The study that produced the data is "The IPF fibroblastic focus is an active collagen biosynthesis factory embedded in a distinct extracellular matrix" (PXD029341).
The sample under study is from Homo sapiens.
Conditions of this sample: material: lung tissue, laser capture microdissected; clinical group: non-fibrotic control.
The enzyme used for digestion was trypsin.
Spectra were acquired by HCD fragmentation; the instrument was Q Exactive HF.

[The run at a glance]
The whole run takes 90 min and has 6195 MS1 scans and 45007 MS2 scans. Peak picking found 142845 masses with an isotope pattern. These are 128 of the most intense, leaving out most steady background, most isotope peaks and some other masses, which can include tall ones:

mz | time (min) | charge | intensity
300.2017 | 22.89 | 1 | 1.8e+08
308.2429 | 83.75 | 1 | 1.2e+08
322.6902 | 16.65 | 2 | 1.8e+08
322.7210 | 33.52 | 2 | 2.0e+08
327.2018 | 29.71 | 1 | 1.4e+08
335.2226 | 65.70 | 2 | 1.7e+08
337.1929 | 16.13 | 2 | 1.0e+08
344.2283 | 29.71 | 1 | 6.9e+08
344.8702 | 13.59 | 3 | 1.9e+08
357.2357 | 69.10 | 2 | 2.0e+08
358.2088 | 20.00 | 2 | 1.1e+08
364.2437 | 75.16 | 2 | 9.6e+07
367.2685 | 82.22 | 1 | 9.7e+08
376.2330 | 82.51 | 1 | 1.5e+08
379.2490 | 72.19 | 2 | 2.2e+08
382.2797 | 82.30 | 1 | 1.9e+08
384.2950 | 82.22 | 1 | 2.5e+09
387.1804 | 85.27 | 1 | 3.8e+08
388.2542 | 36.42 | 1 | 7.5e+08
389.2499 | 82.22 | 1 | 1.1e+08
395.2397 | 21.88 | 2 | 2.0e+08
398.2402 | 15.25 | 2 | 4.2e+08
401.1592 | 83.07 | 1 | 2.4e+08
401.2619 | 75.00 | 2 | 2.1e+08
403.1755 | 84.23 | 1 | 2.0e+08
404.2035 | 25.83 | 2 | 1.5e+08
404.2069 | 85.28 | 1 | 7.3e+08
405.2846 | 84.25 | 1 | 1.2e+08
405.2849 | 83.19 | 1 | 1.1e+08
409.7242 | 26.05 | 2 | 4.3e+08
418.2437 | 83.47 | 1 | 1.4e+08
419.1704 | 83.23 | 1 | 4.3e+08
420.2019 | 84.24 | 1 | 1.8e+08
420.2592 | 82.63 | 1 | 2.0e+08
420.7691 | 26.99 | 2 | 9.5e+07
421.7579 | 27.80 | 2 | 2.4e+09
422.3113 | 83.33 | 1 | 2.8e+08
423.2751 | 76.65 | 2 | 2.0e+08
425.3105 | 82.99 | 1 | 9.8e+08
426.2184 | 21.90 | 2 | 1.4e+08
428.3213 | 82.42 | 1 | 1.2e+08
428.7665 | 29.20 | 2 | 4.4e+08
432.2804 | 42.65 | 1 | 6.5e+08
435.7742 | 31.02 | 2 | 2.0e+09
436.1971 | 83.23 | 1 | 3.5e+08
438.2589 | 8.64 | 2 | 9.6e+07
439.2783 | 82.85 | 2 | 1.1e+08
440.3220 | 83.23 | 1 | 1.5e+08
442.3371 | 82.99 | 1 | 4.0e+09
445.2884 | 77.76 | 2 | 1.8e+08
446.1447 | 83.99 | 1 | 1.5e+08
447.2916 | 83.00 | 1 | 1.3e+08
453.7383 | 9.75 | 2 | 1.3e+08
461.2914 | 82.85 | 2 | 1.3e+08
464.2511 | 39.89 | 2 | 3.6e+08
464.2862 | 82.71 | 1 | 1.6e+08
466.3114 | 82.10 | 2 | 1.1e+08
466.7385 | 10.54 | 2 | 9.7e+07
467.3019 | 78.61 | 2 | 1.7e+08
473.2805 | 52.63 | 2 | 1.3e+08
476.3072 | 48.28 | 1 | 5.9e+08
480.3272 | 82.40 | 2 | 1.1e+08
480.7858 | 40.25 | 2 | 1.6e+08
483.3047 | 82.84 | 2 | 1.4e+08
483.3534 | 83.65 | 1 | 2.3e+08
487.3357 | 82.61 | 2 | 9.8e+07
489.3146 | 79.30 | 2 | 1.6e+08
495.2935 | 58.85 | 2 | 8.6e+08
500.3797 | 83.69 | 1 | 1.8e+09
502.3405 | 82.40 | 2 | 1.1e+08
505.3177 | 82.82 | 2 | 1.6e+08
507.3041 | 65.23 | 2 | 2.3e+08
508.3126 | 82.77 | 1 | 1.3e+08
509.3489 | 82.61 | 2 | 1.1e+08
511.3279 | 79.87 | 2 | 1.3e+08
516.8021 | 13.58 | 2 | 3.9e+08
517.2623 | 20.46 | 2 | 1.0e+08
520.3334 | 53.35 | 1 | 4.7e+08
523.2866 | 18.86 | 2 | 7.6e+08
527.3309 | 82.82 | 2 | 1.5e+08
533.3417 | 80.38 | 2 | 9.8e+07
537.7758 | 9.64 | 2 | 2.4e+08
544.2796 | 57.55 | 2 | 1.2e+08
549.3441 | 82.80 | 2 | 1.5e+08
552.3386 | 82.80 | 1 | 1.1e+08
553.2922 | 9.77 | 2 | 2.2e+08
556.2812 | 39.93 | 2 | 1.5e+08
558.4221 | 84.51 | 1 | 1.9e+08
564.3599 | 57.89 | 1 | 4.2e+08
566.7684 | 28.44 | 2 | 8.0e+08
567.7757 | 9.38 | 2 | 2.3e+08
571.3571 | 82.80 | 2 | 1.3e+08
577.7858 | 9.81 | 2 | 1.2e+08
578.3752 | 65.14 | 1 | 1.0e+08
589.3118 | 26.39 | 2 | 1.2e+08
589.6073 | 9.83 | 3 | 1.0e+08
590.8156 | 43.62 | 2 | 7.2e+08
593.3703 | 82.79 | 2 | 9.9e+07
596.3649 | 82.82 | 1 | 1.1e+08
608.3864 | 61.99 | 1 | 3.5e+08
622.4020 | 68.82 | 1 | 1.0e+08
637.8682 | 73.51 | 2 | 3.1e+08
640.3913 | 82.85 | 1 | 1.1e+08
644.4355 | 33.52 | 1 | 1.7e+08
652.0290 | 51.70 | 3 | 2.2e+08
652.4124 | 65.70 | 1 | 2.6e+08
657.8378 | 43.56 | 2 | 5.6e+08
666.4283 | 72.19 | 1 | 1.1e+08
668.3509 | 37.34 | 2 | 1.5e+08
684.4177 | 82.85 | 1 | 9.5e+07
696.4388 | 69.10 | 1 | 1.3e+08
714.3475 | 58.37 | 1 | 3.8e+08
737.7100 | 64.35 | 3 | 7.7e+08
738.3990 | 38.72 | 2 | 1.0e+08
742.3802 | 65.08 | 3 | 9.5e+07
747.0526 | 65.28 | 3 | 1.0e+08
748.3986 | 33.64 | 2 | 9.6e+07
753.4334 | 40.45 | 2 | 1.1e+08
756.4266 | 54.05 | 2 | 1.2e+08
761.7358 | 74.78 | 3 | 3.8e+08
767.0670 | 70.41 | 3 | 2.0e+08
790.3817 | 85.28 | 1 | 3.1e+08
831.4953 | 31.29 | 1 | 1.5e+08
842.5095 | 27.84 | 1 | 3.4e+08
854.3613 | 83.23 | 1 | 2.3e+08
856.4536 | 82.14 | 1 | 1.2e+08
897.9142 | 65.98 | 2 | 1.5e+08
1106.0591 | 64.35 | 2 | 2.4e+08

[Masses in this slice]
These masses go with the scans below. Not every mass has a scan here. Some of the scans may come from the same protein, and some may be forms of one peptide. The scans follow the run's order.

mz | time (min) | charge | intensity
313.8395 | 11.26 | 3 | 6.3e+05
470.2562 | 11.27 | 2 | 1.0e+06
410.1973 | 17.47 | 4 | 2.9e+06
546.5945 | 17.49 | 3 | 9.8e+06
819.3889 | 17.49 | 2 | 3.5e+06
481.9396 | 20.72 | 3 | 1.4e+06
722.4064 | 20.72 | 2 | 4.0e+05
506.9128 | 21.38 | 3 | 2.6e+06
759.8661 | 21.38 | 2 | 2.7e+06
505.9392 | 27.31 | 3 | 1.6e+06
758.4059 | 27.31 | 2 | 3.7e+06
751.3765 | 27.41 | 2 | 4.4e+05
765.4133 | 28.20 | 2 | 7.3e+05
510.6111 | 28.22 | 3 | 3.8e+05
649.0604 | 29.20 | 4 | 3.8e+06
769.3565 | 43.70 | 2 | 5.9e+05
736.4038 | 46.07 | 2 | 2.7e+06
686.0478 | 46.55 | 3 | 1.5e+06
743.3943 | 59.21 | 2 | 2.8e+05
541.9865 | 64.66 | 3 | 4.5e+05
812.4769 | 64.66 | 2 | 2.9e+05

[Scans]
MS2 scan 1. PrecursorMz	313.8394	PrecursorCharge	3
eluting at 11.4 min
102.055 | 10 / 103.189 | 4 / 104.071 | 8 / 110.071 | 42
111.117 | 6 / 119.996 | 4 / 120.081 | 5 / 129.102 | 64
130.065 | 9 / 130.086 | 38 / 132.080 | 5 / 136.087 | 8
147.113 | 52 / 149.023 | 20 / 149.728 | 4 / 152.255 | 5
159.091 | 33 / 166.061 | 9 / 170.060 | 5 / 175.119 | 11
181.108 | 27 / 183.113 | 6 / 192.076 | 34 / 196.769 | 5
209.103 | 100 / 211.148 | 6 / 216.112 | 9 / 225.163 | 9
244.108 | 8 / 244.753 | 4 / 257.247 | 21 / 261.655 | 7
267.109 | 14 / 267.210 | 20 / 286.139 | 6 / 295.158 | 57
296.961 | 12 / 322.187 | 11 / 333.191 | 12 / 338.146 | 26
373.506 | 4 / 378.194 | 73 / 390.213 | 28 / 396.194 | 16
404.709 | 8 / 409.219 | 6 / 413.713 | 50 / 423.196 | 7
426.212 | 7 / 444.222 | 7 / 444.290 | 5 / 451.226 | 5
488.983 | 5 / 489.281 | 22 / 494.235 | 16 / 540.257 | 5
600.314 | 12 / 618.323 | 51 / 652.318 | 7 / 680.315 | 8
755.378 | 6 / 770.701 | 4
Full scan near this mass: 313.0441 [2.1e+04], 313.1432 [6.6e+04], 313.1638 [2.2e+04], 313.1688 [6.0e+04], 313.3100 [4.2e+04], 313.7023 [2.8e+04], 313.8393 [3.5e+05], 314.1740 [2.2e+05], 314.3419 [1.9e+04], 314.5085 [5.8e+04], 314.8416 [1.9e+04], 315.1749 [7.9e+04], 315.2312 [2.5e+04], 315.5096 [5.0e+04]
Plausible peptides: {"LAHEVGWK": "99%"}
From: Large ribosomal subunit protein uL13 (RPL13A, P40429)
Peaks accounted for:
147.113 → y1
333.191 → y2
390.213 → y3
489.281 → y4
618.323 → y5
755.378 → y6
378.194 → y6^2
413.713 → y7^2
322.187 → b3
451.226 → b4
129.102 → y1-H2O
130.086 → y1-NH3
600.314 → y5-H2O
404.709 → y7-H2O^2
295.158 → b6-H2O^2
181.108 → internal-AH-CO
209.103 → internal-AH
216.112 → internal-GW-CO
244.108 → internal-GW
267.109 → internal-HE
286.139 → internal-EVG
338.146 → internal-AHE
423.196 → internal-HEVG
102.055 → immonium E
110.071 → immonium H
159.091 → immonium W

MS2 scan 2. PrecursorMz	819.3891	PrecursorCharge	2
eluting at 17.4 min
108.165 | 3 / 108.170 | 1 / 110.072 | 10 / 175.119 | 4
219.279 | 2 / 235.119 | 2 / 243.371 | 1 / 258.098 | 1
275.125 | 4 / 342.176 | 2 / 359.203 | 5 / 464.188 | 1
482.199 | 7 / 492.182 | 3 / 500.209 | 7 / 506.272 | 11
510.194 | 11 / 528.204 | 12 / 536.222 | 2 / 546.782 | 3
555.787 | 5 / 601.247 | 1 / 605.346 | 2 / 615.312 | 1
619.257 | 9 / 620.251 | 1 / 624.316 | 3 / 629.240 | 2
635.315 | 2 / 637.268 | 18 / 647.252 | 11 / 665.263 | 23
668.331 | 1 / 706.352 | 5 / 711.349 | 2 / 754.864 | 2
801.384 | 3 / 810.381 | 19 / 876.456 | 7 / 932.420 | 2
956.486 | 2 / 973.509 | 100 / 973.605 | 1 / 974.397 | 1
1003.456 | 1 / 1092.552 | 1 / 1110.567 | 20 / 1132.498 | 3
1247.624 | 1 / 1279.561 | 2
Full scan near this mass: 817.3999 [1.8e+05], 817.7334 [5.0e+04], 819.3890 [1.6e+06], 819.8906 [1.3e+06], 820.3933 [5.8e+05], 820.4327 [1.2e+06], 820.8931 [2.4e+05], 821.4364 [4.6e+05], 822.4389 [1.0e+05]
Plausible peptides: {"ESSSHHPGIAEFPSR": "99%"}
From: Fibrinogen alpha chain (FGA, P02671)
Peaks accounted for:
175.119 → y1
359.203 → y3
506.272 → y4
635.315 → y5
706.352 → y6
876.456 → y8
973.509 → y9
1110.567 → y10
555.787 → y10^2
1247.624 → y11
624.316 → y11^2
711.349 → y13^2
754.864 → y14^2
528.204 → b5
665.263 → b6
932.420 → b9
1003.456 → b10
1132.498 → b11
1279.561 → b12
342.176 → y3-NH3
956.486 → y9-NH3
1092.552 → y10-H2O
546.782 → y10-H2O^2
615.312 → y11-H2O^2
510.194 → b5-H2O
647.252 → b6-H2O
500.209 → a5
637.268 → a6
810.381 → precursor-H2O^2
235.119 → internal-HP
275.125 → internal-HH
110.072 → immonium H

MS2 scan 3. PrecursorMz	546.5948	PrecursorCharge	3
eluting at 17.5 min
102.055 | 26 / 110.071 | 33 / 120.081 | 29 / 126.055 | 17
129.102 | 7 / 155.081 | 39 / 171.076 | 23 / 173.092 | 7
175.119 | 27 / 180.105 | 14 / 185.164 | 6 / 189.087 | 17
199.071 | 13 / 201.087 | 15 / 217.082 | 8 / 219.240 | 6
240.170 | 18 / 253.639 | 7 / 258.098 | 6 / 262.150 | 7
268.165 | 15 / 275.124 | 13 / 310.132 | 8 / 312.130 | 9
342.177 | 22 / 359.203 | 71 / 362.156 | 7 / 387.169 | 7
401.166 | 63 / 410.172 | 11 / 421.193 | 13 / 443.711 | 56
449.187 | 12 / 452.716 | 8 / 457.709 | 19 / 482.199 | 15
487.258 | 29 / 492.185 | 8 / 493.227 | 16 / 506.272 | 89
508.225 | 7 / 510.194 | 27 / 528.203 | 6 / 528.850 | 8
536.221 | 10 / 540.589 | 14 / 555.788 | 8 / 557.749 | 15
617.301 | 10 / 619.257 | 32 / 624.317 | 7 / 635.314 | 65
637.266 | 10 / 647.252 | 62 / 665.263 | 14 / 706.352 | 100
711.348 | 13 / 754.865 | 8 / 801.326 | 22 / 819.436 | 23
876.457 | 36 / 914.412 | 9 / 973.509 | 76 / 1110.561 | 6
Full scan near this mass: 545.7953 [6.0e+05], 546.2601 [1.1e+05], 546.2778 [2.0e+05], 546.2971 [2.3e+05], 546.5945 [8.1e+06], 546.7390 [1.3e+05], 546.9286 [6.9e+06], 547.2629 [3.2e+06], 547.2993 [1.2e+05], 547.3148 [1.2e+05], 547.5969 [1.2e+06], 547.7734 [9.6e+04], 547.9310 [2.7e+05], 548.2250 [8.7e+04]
Same neutral mass as scan 2, in a different charge state and at about the same time. Recurring here: that scan's y6, y8, y9, y10, y10^2, y11^2, y13^2 and y14^2.
Plausible peptides: {"ESSSHHPGIAEFPSR": "99%"}
From: Fibrinogen alpha chain (FGA, P02671)
Peaks accounted for:
175.119 → y1
262.150 → y2
359.203 → y3
180.105 → y3^2
506.272 → y4
253.639 → y4^2
635.314 → y5
706.352 → y6
819.436 → y7
876.457 → y8
973.509 → y9
487.258 → y9^2
1110.561 → y10
555.788 → y10^2
624.317 → y11^2
711.348 → y13^2
754.865 → y14^2
217.082 → b2
528.203 → b5
665.263 → b6
410.172 → b8^2
342.177 → y3-NH3
617.301 → y5-H2O
199.071 → b2-H2O
510.194 → b5-H2O
647.252 → b6-H2O
801.326 → b8-H2O
401.166 → b8-H2O^2
914.412 → b9-H2O
457.709 → b9-H2O^2
493.227 → b10-H2O^2
557.749 → b11-H2O^2
102.055 → a1
189.087 → a2
637.266 → a6
540.589 → precursor-H2O^3
155.081 → internal-PG
173.092 → internal-AE-CO
201.087 → internal-AE
268.165 → internal-PGI
275.124 → internal-HH
312.130 → internal-SSH
362.156 → internal-SHH
449.187 → internal-SSHH
110.071 → immonium H
120.081 → immonium F

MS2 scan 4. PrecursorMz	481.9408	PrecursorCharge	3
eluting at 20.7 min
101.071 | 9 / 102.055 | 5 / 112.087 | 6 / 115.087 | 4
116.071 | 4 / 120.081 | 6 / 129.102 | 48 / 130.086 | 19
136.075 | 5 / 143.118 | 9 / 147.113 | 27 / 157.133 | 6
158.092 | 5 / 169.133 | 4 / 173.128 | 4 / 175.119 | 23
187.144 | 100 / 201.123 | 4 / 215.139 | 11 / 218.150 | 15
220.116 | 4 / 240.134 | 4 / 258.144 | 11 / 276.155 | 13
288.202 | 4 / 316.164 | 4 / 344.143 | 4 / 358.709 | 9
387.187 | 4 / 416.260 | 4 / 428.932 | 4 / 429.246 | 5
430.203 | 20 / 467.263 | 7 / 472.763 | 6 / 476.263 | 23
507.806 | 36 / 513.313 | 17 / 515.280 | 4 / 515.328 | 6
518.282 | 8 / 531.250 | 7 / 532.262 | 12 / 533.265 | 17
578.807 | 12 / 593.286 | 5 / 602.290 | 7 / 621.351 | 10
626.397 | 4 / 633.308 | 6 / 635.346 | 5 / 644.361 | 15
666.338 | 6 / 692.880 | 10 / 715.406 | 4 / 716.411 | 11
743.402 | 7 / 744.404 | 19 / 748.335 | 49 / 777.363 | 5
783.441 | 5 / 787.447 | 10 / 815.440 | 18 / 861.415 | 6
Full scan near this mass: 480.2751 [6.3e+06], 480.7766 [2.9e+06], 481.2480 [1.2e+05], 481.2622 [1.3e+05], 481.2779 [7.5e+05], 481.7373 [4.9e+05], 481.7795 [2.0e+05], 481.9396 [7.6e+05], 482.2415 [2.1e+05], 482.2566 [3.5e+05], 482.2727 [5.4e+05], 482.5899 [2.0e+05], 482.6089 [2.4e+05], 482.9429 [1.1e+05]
Plausible peptides: {"RGTDTLREVQLR": "99%"}
From: Cathepsin G (CTSG, P08311)
Peaks accounted for:
175.119 → y1
288.202 → y2
416.260 → y3
515.328 → y4
507.806 → y8^2
158.092 → b3^2
430.203 → b4
531.250 → b5
578.807 → b10^2
635.346 → b11^2
783.441 → y6-NH3
476.263 → precursor-NH3^3
101.071 → immonium Q
102.055 → immonium E
112.087 → immonium R-NH3

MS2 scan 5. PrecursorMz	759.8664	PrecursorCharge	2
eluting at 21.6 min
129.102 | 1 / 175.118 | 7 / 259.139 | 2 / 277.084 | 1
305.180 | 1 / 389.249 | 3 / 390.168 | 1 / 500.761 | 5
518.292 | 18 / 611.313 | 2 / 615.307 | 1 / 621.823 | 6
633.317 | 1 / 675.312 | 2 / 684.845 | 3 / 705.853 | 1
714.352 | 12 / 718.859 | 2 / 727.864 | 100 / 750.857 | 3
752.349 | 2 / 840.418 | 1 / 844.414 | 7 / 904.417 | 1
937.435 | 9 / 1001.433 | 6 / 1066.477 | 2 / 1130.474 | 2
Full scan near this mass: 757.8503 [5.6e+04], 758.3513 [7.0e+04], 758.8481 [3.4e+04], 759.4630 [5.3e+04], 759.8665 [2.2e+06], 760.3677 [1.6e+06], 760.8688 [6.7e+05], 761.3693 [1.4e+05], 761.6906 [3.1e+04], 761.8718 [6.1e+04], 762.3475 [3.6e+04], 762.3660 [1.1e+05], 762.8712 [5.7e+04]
Plausible peptides: {"M[+15.9949]ELERPGGN[+0.9840]EITR": "99%"}
From: Fibrinogen alpha chain (FGA, P02671)
Peaks accounted for:
175.118 → y1
389.249 → y3
518.292 → y4
633.317 → y5
844.414 → y8
500.761 → y9^2
621.823 → y11^2
277.084 → b2
390.168 → b3
675.312 → b5
1001.433 → b9
1130.474 → b10
259.139 → y2-NH3
615.307 → y5-H2O
611.313 → b5-CH4SO
937.435 → b9-CH4SO
1066.477 → b10-CH4SO
727.864 → precursor-CH4SO^2
750.857 → precursor-H2O^2

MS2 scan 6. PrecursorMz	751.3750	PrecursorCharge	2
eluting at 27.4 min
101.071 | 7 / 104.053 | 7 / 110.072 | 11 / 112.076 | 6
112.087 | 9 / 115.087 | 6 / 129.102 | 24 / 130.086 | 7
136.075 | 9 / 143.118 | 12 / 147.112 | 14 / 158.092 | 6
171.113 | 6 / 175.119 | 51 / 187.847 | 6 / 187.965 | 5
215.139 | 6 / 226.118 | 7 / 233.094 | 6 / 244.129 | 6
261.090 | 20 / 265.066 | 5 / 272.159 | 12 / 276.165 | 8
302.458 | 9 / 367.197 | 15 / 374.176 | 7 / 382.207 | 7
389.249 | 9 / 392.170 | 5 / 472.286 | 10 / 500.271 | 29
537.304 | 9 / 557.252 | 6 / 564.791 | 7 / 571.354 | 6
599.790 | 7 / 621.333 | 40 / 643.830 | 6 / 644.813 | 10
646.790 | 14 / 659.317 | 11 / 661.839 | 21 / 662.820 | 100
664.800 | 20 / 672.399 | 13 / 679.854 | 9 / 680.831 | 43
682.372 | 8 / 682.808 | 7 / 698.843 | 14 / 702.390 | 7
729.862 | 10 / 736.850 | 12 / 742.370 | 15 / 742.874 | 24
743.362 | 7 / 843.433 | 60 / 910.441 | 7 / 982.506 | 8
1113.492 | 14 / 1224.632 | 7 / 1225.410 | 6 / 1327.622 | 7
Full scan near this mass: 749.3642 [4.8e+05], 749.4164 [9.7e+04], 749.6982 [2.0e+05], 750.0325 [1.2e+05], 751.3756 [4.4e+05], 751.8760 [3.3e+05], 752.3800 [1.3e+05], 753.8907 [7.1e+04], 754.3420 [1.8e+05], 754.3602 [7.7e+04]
Relative to scan 5, this peptide measures about 16.98 Da lighter. The peaks in common include scan 5's y1 and y3. Shifted by that mass: scan 5's b10 to 1113.492.
Plausible peptides: {"MELERPGGNEITR": "99%"}
From: Fibrinogen alpha chain (FGA, P02671)
Peaks accounted for:
175.119 → y1
276.165 → y2
389.249 → y3
843.433 → y8
500.271 → y9^2
564.791 → y10^2
621.333 → y11^2
261.090 → b2
374.176 → b3
659.317 → b5
1113.492 → b10
557.252 → b10^2
1327.622 → b12
158.092 → y1-NH3
982.506 → y9-NH3
1224.632 → y11-NH3
233.094 → a2
742.370 → precursor-H2O^2
104.053 → immonium M
112.087 → immonium R-NH3
742.874 → precursor-H2O^2 13C

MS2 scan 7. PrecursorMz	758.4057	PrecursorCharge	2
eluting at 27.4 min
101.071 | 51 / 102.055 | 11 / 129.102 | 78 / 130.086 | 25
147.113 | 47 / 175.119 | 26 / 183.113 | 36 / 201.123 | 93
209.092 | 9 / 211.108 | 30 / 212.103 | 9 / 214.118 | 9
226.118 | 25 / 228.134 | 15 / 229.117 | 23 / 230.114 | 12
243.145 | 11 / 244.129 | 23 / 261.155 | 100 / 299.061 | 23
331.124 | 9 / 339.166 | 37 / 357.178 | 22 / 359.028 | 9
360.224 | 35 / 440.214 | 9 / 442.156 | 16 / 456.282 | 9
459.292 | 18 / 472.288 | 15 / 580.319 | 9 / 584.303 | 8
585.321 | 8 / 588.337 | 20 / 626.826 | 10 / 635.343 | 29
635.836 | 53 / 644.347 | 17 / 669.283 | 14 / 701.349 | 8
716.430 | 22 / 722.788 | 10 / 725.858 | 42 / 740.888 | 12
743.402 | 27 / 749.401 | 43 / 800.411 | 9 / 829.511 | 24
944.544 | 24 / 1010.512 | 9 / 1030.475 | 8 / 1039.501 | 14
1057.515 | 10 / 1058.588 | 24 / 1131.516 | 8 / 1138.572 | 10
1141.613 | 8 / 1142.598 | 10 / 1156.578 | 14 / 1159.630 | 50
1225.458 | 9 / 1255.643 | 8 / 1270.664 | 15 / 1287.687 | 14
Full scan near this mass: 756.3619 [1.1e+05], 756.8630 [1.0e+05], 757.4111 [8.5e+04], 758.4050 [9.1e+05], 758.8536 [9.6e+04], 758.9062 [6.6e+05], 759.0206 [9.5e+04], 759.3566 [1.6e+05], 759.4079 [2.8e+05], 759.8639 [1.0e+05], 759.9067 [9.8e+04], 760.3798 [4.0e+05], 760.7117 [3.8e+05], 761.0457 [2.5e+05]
Plausible peptides: {"EVQTNDLKEVVNK": "99%"}
From: Small ribosomal subunit protein eS1 (RPS3A, P61247)
Peaks accounted for:
147.113 → y1
261.155 → y2
360.224 → y3
459.292 → y4
588.337 → y5
716.430 → y6
829.511 → y7
944.544 → y8
1058.588 → y9
1159.630 → y10
580.319 → y10^2
1287.687 → y11
644.347 → y11^2
229.117 → b2
357.178 → b3
1057.515 → b9
1156.578 → b10
1255.643 → b11
129.102 → y1-H2O
130.086 → y1-NH3
243.145 → y2-H2O
244.129 → y2-NH3
1141.613 → y10-H2O
1142.598 → y10-NH3
1270.664 → y11-NH3
635.343 → y11-H2O^2
635.836 → y11-NH3^2
211.108 → b2-H2O
339.166 → b3-H2O
440.214 → b4-H2O
669.283 → b6-H2O
1039.501 → b9-H2O
1138.572 → b10-H2O
102.055 → a1
201.123 → a2
749.401 → precursor-H2O^2
212.103 → internal-QT-H2O
214.118 → internal-VN
228.134 → internal-VQ
230.114 → internal-QT
331.124 → internal-TND
456.282 → internal-KEVV
101.071 → immonium Q

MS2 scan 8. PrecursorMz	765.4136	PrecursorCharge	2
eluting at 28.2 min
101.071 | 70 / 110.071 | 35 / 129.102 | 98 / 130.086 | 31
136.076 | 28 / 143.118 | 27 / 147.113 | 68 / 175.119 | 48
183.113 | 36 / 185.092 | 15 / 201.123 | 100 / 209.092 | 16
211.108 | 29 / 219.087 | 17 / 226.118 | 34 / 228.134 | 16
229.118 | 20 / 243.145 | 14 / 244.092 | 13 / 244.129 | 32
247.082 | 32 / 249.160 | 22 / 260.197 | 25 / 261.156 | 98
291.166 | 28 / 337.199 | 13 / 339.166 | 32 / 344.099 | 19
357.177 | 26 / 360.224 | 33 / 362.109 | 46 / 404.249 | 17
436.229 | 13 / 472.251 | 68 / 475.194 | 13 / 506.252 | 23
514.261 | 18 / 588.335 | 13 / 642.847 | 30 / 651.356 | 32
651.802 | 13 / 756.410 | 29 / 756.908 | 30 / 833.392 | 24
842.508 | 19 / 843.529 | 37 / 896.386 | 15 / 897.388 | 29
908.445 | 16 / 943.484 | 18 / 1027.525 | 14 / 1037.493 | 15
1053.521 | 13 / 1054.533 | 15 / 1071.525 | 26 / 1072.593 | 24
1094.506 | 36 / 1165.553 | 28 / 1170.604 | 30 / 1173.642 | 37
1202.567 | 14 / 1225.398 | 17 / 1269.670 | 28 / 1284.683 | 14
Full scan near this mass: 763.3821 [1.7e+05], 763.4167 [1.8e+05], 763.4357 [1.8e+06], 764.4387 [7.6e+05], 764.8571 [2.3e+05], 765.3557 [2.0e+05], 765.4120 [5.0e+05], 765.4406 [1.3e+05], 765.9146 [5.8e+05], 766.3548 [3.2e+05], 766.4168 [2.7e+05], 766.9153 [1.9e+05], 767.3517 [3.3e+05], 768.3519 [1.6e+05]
Compared with scan 7, this peptide measures about 14.02 Da heavier. Recurring here: that scan's b2, b3, y1, y2, y3 and y5. Shifted by that mass: that scan's b9 to 1071.525, b10 to 1170.604, b11 to 1269.670, y7 to 843.529, y9 to 1072.593.
Plausible peptides: {"EVQTNDLK[+14.0157]EVVNK": "85%"}
From: Small ribosomal subunit protein eS1 (RPS3A, P61247)
Peaks accounted for:
147.113 → y1
261.156 → y2
360.224 → y3
588.335 → y5
843.529 → y7
1072.593 → y9
1173.642 → y10
651.356 → y11^2
229.118 → b2
357.177 → b3
1071.525 → b9
1170.604 → b10
1269.670 → b11
129.102 → y1-H2O
130.086 → y1-NH3
243.145 → y2-H2O
244.129 → y2-NH3
1284.683 → y11-NH3
642.847 → y11-NH3^2
211.108 → b2-H2O
339.166 → b3-H2O
1053.521 → b9-H2O
201.123 → a2
756.410 → precursor-H2O^2
228.134 → internal-VQ
101.071 → immonium Q
756.908 → precursor-H2O^2 13C
1054.533 → b9-H2O 13C

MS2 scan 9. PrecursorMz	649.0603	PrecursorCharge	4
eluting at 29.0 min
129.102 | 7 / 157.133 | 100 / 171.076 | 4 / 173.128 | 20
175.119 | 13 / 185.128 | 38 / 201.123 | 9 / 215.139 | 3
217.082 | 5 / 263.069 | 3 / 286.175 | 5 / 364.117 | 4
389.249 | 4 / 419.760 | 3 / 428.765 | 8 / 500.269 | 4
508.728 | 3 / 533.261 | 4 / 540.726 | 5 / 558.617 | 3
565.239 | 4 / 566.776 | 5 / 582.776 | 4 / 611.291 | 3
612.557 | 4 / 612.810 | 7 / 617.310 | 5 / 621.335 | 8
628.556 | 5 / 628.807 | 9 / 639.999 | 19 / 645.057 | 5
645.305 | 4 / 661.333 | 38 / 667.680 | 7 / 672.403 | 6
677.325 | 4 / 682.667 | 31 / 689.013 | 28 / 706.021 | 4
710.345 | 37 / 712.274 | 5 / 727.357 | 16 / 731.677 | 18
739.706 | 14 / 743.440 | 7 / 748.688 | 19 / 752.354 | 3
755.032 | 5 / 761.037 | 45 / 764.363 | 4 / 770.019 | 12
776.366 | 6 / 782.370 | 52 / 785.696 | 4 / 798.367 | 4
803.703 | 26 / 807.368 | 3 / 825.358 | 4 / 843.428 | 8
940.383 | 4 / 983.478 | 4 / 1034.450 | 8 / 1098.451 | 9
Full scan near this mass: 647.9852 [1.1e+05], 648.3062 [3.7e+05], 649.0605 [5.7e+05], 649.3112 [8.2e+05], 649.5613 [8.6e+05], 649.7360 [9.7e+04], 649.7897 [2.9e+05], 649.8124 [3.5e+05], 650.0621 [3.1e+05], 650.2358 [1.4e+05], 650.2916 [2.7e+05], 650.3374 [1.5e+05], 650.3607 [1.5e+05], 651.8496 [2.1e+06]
Plausible peptides: {"ALTDM[+15.9949]PQM[+31.9898]RMELERPGGNEITR": "10%", "ALTDMPQM[+31.9898]RM[+15.9949]ELERPGGNEITR": "10%", "ALTDM[+31.9898]PQMRM[+15.9949]ELERPGGNEITR": "10%"}
Positional isomers that this scan does not fully resolve.
From: Fibrinogen alpha chain (FGA, P02671), if the peptide is right
Peaks accounted for under the best match:
175.119 → y1
389.249 → y3
843.428 → y8
500.269 → y9^2
621.335 → y11^2
682.667 → y17^3
731.677 → y18^3
770.019 → y19^3
803.703 → y20^3
185.128 → b2
286.175 → b3
157.133 → a2
364.117 → internal-TDM[+15.9949]

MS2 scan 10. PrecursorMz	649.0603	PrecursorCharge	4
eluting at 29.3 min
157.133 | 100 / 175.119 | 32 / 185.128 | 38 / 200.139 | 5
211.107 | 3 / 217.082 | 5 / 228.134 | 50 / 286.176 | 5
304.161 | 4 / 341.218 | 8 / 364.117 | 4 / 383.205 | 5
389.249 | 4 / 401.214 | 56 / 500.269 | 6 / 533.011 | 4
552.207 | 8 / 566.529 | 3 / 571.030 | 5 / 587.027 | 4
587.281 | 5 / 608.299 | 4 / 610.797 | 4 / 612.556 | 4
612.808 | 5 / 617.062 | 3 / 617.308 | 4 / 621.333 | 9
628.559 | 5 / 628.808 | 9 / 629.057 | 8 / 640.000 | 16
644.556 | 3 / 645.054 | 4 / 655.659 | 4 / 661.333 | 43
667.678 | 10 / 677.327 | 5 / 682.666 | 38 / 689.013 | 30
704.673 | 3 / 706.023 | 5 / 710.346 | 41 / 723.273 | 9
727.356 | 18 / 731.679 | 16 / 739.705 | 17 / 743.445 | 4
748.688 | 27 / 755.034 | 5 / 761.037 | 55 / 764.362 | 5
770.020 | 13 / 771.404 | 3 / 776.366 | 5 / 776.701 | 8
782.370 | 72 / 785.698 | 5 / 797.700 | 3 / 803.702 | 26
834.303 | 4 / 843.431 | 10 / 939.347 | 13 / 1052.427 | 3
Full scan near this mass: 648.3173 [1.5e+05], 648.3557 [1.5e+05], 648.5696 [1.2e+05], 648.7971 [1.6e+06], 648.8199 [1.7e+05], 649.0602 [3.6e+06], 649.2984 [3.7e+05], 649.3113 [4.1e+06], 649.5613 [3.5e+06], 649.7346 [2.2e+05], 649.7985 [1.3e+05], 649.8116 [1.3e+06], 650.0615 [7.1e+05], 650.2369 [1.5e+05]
Plausible peptides: {"ALTDM[+15.9949]PQM[+31.9898]RMELERPGGNEITR": "15%", "ALTDM[+31.9898]PQMRM[+15.9949]ELERPGGNEITR": "10%", "ALTDMPQM[+31.9898]RM[+15.9949]ELERPGGNEITR": "10%"}
Positional isomers that this scan does not fully resolve.
From: Fibrinogen alpha chain (FGA, P02671), if the peptide is right
Peaks accounted for under the best match:
175.119 → y1
389.249 → y3
843.431 → y8
500.269 → y9^2
621.333 → y11^2
682.666 → y17^3
731.679 → y18^3
770.020 → y19^3
803.702 → y20^3
185.128 → b2
286.176 → b3
157.133 → a2
644.556 → precursor-H2O^4
364.117 → internal-TDM[+15.9949]
383.205 → internal-ERP

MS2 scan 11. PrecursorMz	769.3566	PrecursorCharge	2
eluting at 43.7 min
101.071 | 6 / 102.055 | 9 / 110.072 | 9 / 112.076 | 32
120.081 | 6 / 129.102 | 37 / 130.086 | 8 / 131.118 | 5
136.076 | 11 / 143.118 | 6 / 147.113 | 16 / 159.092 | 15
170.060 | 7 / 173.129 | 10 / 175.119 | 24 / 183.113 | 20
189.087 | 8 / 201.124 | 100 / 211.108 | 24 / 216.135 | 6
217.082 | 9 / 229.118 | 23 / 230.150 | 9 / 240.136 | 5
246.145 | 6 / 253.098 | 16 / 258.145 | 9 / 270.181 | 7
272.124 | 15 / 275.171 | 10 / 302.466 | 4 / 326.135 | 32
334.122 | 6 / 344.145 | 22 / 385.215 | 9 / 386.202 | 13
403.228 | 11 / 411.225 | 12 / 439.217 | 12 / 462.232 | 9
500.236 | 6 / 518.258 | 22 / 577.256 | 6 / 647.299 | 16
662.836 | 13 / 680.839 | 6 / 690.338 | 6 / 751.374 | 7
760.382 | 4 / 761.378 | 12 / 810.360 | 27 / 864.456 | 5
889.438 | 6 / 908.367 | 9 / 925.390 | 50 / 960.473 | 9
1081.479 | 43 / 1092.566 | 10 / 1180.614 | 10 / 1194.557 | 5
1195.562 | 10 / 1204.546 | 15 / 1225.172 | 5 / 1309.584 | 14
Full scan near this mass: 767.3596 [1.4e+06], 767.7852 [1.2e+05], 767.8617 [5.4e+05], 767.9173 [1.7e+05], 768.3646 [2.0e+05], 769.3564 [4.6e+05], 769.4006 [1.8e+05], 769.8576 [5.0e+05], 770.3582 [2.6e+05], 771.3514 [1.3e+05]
Plausible peptides: {"EVDLK[+27.9949]DYEDQQK": "90%"}
From: Fibrinogen alpha chain (FGA, P02671)
Peaks accounted for:
147.113 → y1
275.171 → y2
403.228 → y3
518.258 → y4
647.299 → y5
810.360 → y6
925.390 → y7
1081.479 → y8
1194.557 → y9
1309.584 → y10
229.118 → b2
344.145 → b3
129.102 → y1-H2O
130.086 → y1-NH3
258.145 → y2-NH3
386.202 → y3-NH3
908.367 → y7-NH3
211.108 → b2-H2O
326.135 → b3-H2O
439.217 → b4-H2O
102.055 → a1
201.124 → a2
270.181 → internal-LK[+27.9949]
272.124 → internal-K[+27.9949]D
500.236 → internal-DLK[+27.9949]D
101.071 → immonium Q
136.076 → immonium Y

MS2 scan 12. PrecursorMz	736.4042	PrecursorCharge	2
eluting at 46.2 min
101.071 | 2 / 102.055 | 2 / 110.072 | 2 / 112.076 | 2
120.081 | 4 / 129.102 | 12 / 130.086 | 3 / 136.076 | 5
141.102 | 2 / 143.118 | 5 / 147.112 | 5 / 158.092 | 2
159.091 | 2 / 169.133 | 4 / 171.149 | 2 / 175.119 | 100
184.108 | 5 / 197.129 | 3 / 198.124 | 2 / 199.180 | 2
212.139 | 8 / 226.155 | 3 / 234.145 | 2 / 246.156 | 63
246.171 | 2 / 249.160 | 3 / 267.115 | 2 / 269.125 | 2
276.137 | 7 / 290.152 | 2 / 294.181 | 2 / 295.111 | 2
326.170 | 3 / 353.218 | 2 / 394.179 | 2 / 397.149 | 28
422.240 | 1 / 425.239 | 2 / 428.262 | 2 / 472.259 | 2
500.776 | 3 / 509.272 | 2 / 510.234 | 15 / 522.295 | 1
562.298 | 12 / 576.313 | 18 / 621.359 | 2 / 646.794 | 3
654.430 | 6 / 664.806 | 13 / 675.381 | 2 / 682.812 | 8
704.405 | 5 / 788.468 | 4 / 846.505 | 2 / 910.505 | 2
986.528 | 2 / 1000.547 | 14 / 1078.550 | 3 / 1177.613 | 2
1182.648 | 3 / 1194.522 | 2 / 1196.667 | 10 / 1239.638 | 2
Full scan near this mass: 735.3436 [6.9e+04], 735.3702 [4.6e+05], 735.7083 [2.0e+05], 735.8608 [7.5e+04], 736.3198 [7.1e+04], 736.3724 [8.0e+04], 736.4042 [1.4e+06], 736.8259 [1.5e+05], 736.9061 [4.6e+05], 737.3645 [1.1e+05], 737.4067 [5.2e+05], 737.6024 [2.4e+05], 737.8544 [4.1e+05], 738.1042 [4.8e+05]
Plausible peptides: unknown

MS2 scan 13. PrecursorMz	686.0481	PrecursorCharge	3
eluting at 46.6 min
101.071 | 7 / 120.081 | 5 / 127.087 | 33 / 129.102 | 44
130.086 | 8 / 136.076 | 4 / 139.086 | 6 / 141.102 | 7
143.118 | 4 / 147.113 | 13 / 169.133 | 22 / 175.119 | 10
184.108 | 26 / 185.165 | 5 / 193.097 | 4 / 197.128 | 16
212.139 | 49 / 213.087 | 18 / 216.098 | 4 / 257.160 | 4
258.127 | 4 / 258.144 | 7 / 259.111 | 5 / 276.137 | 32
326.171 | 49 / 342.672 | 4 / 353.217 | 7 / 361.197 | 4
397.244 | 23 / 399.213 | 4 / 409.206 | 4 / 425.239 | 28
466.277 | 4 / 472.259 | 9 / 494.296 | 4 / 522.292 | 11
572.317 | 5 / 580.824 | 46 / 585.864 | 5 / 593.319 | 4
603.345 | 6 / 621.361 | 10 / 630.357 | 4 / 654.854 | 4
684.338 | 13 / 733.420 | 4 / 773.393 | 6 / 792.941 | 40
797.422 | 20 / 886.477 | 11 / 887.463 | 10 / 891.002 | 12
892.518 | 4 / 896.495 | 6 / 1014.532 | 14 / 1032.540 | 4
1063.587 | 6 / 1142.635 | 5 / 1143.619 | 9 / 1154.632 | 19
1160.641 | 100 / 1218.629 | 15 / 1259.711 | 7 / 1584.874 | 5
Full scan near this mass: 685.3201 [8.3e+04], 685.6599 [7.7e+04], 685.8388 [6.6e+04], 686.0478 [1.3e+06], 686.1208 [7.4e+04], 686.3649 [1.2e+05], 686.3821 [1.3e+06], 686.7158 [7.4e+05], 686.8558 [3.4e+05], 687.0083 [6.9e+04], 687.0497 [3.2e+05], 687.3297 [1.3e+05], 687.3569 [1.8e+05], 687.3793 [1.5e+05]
Plausible peptides: {"M[+15.9949]KPVPDLVPGNFK[+14.0157]SQLQK": "85%"}
From: Fibrinogen alpha chain (FGA, P02671)
Peaks accounted for:
147.113 → y1
603.345 → y5
892.518 → y7
1063.587 → y9
1160.641 → y10
580.824 → y10^2
1259.711 → y11
630.357 → y11^2
1584.874 → y14
792.941 → y14^2
891.002 → y16^2
276.137 → b2
472.259 → b4
684.338 → b6
342.672 → b6^2
797.422 → b7
399.213 → b7^2
896.495 → b8
129.102 → y1-H2O
130.086 → y1-NH3
257.160 → y2-H2O
258.144 → y2-NH3
1142.635 → y10-H2O
1143.619 → y10-NH3
212.139 → b2-CH4SO
258.127 → b2-H2O
259.111 → b2-NH3
733.420 → b7-CH4SO
169.133 → internal-PV-CO
197.128 → internal-PV
213.087 → internal-PD
216.098 → internal-SQ
326.171 → internal-PDL
409.206 → internal-PVPD
425.239 → internal-VPDL
522.292 → internal-PVPDL
621.361 → internal-PVPDLV
101.071 → immonium Q
120.081 → immonium F

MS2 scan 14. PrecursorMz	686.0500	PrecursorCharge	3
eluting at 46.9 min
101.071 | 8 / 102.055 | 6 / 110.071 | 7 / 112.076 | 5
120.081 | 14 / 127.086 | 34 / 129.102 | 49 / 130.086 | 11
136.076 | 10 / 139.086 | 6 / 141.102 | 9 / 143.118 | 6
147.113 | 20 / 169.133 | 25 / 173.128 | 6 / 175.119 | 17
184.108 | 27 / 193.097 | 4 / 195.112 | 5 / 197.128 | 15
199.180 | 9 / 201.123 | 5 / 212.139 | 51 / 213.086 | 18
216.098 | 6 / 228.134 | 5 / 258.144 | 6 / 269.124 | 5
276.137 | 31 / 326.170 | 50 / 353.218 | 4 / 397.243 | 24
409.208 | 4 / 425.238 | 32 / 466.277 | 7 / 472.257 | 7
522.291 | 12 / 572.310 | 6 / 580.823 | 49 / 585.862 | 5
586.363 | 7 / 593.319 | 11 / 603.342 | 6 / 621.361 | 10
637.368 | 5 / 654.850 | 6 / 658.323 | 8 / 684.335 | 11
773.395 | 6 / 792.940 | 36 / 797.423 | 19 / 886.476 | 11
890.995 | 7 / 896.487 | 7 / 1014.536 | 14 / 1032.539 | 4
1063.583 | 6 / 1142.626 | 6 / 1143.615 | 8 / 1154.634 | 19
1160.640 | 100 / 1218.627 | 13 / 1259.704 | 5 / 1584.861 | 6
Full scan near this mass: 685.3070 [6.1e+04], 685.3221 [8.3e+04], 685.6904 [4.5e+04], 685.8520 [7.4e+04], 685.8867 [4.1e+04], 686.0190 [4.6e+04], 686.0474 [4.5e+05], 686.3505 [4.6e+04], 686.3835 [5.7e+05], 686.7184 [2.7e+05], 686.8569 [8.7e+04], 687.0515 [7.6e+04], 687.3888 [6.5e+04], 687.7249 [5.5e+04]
Plausible peptides: {"M[+15.9949]KPVPDLVPGNFK[+14.0157]SQLQK": "35%"}
From: Fibrinogen alpha chain (FGA, P02671), if the peptide is right
Peaks accounted for:
147.113 → y1
603.342 → y5
1063.583 → y9
1160.640 → y10
580.823 → y10^2
1259.704 → y11
1584.861 → y14
792.940 → y14^2
890.995 → y16^2
276.137 → b2
472.257 → b4
684.335 → b6
797.423 → b7
896.487 → b8
129.102 → y1-H2O
130.086 → y1-NH3
258.144 → y2-NH3
1142.626 → y10-H2O
1143.615 → y10-NH3
572.310 → y10-NH3^2
212.139 → b2-CH4SO
1032.539 → b10-H2O
269.124 → internal-PGN
326.170 → internal-PDL
409.208 → internal-PVPD
425.238 → internal-VPDL
522.291 → internal-PVPDL
621.361 → internal-PVPDLV
101.071 → immonium Q
120.081 → immonium F

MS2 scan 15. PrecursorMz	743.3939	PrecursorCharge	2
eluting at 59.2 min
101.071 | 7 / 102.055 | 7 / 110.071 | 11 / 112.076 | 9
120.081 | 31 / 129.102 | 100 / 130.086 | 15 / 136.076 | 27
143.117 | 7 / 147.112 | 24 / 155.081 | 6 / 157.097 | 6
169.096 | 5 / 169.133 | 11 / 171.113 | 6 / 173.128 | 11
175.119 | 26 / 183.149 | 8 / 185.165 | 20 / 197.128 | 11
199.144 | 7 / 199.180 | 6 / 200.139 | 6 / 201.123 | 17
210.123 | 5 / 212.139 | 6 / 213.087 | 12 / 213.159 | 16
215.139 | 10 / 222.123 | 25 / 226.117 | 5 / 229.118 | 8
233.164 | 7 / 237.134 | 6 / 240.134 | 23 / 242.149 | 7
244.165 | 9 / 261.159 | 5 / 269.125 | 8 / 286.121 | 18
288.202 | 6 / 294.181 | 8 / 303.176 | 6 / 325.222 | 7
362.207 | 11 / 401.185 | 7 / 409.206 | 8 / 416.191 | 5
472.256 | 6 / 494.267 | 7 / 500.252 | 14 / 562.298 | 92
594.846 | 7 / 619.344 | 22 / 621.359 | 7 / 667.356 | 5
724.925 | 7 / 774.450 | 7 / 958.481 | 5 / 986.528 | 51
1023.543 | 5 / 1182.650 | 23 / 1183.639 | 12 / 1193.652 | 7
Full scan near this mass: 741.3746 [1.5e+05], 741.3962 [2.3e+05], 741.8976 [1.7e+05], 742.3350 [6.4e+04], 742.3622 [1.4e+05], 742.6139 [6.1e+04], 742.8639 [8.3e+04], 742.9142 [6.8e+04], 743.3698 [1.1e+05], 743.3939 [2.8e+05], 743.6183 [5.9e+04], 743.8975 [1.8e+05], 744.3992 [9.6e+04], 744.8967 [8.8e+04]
Plausible peptides: {"M[+15.9949]K[+27.9949]PVPDLVPGNFK": "55%", "[+27.9949]-M[+15.9949]KPVPDLVPGNFK": "30%"}
Positional isomers that this scan does not fully resolve.
From: Fibrinogen alpha chain (FGA, P02671)
Peaks accounted for under the best match:
147.112 → y1
294.181 → y2
562.298 → y5
774.450 → y7
986.528 → y9
1182.650 → y11
401.185 → b3
500.252 → b4
129.102 → y1-H2O
130.086 → y1-NH3
240.134 → b2-CH4SO
286.121 → b2-H2O
472.256 → a4
269.125 → internal-PGN
409.206 → internal-PVPD
416.191 → internal-PGNF
621.359 → internal-PVPDLV
120.081 → immonium F

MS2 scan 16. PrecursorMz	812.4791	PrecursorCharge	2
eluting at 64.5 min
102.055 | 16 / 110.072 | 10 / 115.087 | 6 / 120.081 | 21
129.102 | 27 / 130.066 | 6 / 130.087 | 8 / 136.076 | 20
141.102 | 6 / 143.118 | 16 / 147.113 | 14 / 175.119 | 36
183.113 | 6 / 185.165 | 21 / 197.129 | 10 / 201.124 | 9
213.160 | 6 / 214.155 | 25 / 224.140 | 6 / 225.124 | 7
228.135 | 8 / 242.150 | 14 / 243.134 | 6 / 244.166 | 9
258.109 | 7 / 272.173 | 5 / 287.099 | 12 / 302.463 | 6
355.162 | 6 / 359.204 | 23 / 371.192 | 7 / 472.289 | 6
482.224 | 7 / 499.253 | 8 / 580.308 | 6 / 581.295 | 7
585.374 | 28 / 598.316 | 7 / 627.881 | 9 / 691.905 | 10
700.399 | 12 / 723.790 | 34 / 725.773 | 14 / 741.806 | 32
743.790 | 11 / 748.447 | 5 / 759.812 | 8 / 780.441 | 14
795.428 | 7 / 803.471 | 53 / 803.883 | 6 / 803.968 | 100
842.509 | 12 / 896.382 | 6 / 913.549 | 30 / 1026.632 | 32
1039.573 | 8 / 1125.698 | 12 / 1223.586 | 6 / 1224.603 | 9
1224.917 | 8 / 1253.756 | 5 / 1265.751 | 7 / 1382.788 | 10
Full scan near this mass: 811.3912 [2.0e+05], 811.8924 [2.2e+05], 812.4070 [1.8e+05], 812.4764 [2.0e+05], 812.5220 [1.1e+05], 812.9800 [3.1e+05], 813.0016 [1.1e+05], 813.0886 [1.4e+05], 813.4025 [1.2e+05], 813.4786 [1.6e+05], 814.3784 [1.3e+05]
Plausible peptides: {"QLEQVIAK[+14.0157]DLLPSR": "90%"}
From: Fibrinogen alpha chain (FGA, P02671)
Peaks accounted for:
175.119 → y1
359.204 → y3
472.289 → y4
585.374 → y5
700.399 → y6
842.509 → y7
913.549 → y8
1026.632 → y9
1125.698 → y10
1253.756 → y11
1382.788 → y12
691.905 → y12^2
748.447 → y13^2
242.150 → b2
371.192 → b3
499.253 → b4
598.316 → b5
1039.573 → b9
1265.751 → b11
224.140 → b2-H2O
225.124 → b2-NH3
482.224 → b4-NH3
580.308 → b5-H2O
581.295 → b5-NH3
214.155 → a2
803.471 → precursor-H2O^2
803.968 → precursor-NH3^2
185.165 → internal-VI-CO
213.160 → internal-VI
228.135 → internal-QV
243.134 → internal-LE
258.109 → internal-EQ
102.055 → immonium E

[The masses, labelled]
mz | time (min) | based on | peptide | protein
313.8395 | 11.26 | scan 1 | LAHEVGWK | RPL13A
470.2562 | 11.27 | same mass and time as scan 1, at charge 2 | LAHEVGWK | RPL13A
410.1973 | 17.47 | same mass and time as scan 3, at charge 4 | ESSSHHPGIAEFPSR | FGA
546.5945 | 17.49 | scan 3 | ESSSHHPGIAEFPSR | FGA
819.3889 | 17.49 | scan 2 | ESSSHHPGIAEFPSR | FGA
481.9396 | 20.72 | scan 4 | RGTDTLREVQLR | CTSG
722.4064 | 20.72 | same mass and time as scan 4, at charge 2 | RGTDTLREVQLR | CTSG
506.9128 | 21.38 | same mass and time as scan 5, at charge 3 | M[+15.9949]ELERPGGN[+0.9840]EITR | FGA
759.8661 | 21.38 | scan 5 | M[+15.9949]ELERPGGN[+0.9840]EITR | FGA
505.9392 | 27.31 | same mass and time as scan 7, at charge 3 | EVQTNDLKEVVNK | RPS3A
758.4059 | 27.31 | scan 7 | EVQTNDLKEVVNK | RPS3A
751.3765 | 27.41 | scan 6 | MELERPGGNEITR | FGA
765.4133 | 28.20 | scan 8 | EVQTNDLK[+14.0157]EVVNK | RPS3A
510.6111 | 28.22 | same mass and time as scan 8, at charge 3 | EVQTNDLK[+14.0157]EVVNK | RPS3A
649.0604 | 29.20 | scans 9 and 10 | ALTDM[+15.9949]PQM[+31.9898]RMELERPGGNEITR (only a guess) | FGA, if the peptide is right
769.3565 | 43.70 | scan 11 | EVDLK[+27.9949]DYEDQQK | FGA
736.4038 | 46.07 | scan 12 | not assigned | -
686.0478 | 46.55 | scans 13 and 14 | M[+15.9949]KPVPDLVPGNFK[+14.0157]SQLQK | FGA
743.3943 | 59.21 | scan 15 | M[+15.9949]K[+27.9949]PVPDLVPGNFK (site uncertain) | FGA
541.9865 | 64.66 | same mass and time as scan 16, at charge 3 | QLEQVIAK[+14.0157]DLLPSR | FGA
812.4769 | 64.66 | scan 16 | QLEQVIAK[+14.0157]DLLPSR | FGA

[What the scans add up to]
- Scans 2, 3, 5, 6, 11, 13, 15 and 16: 6 peptides of Fibrinogen alpha chain (FGA, P02671). These scans cover residues 191-216, 226-243, 259-271 and 559-573 of its 866 residues. Scans 9, 10 and 14 may belong here too.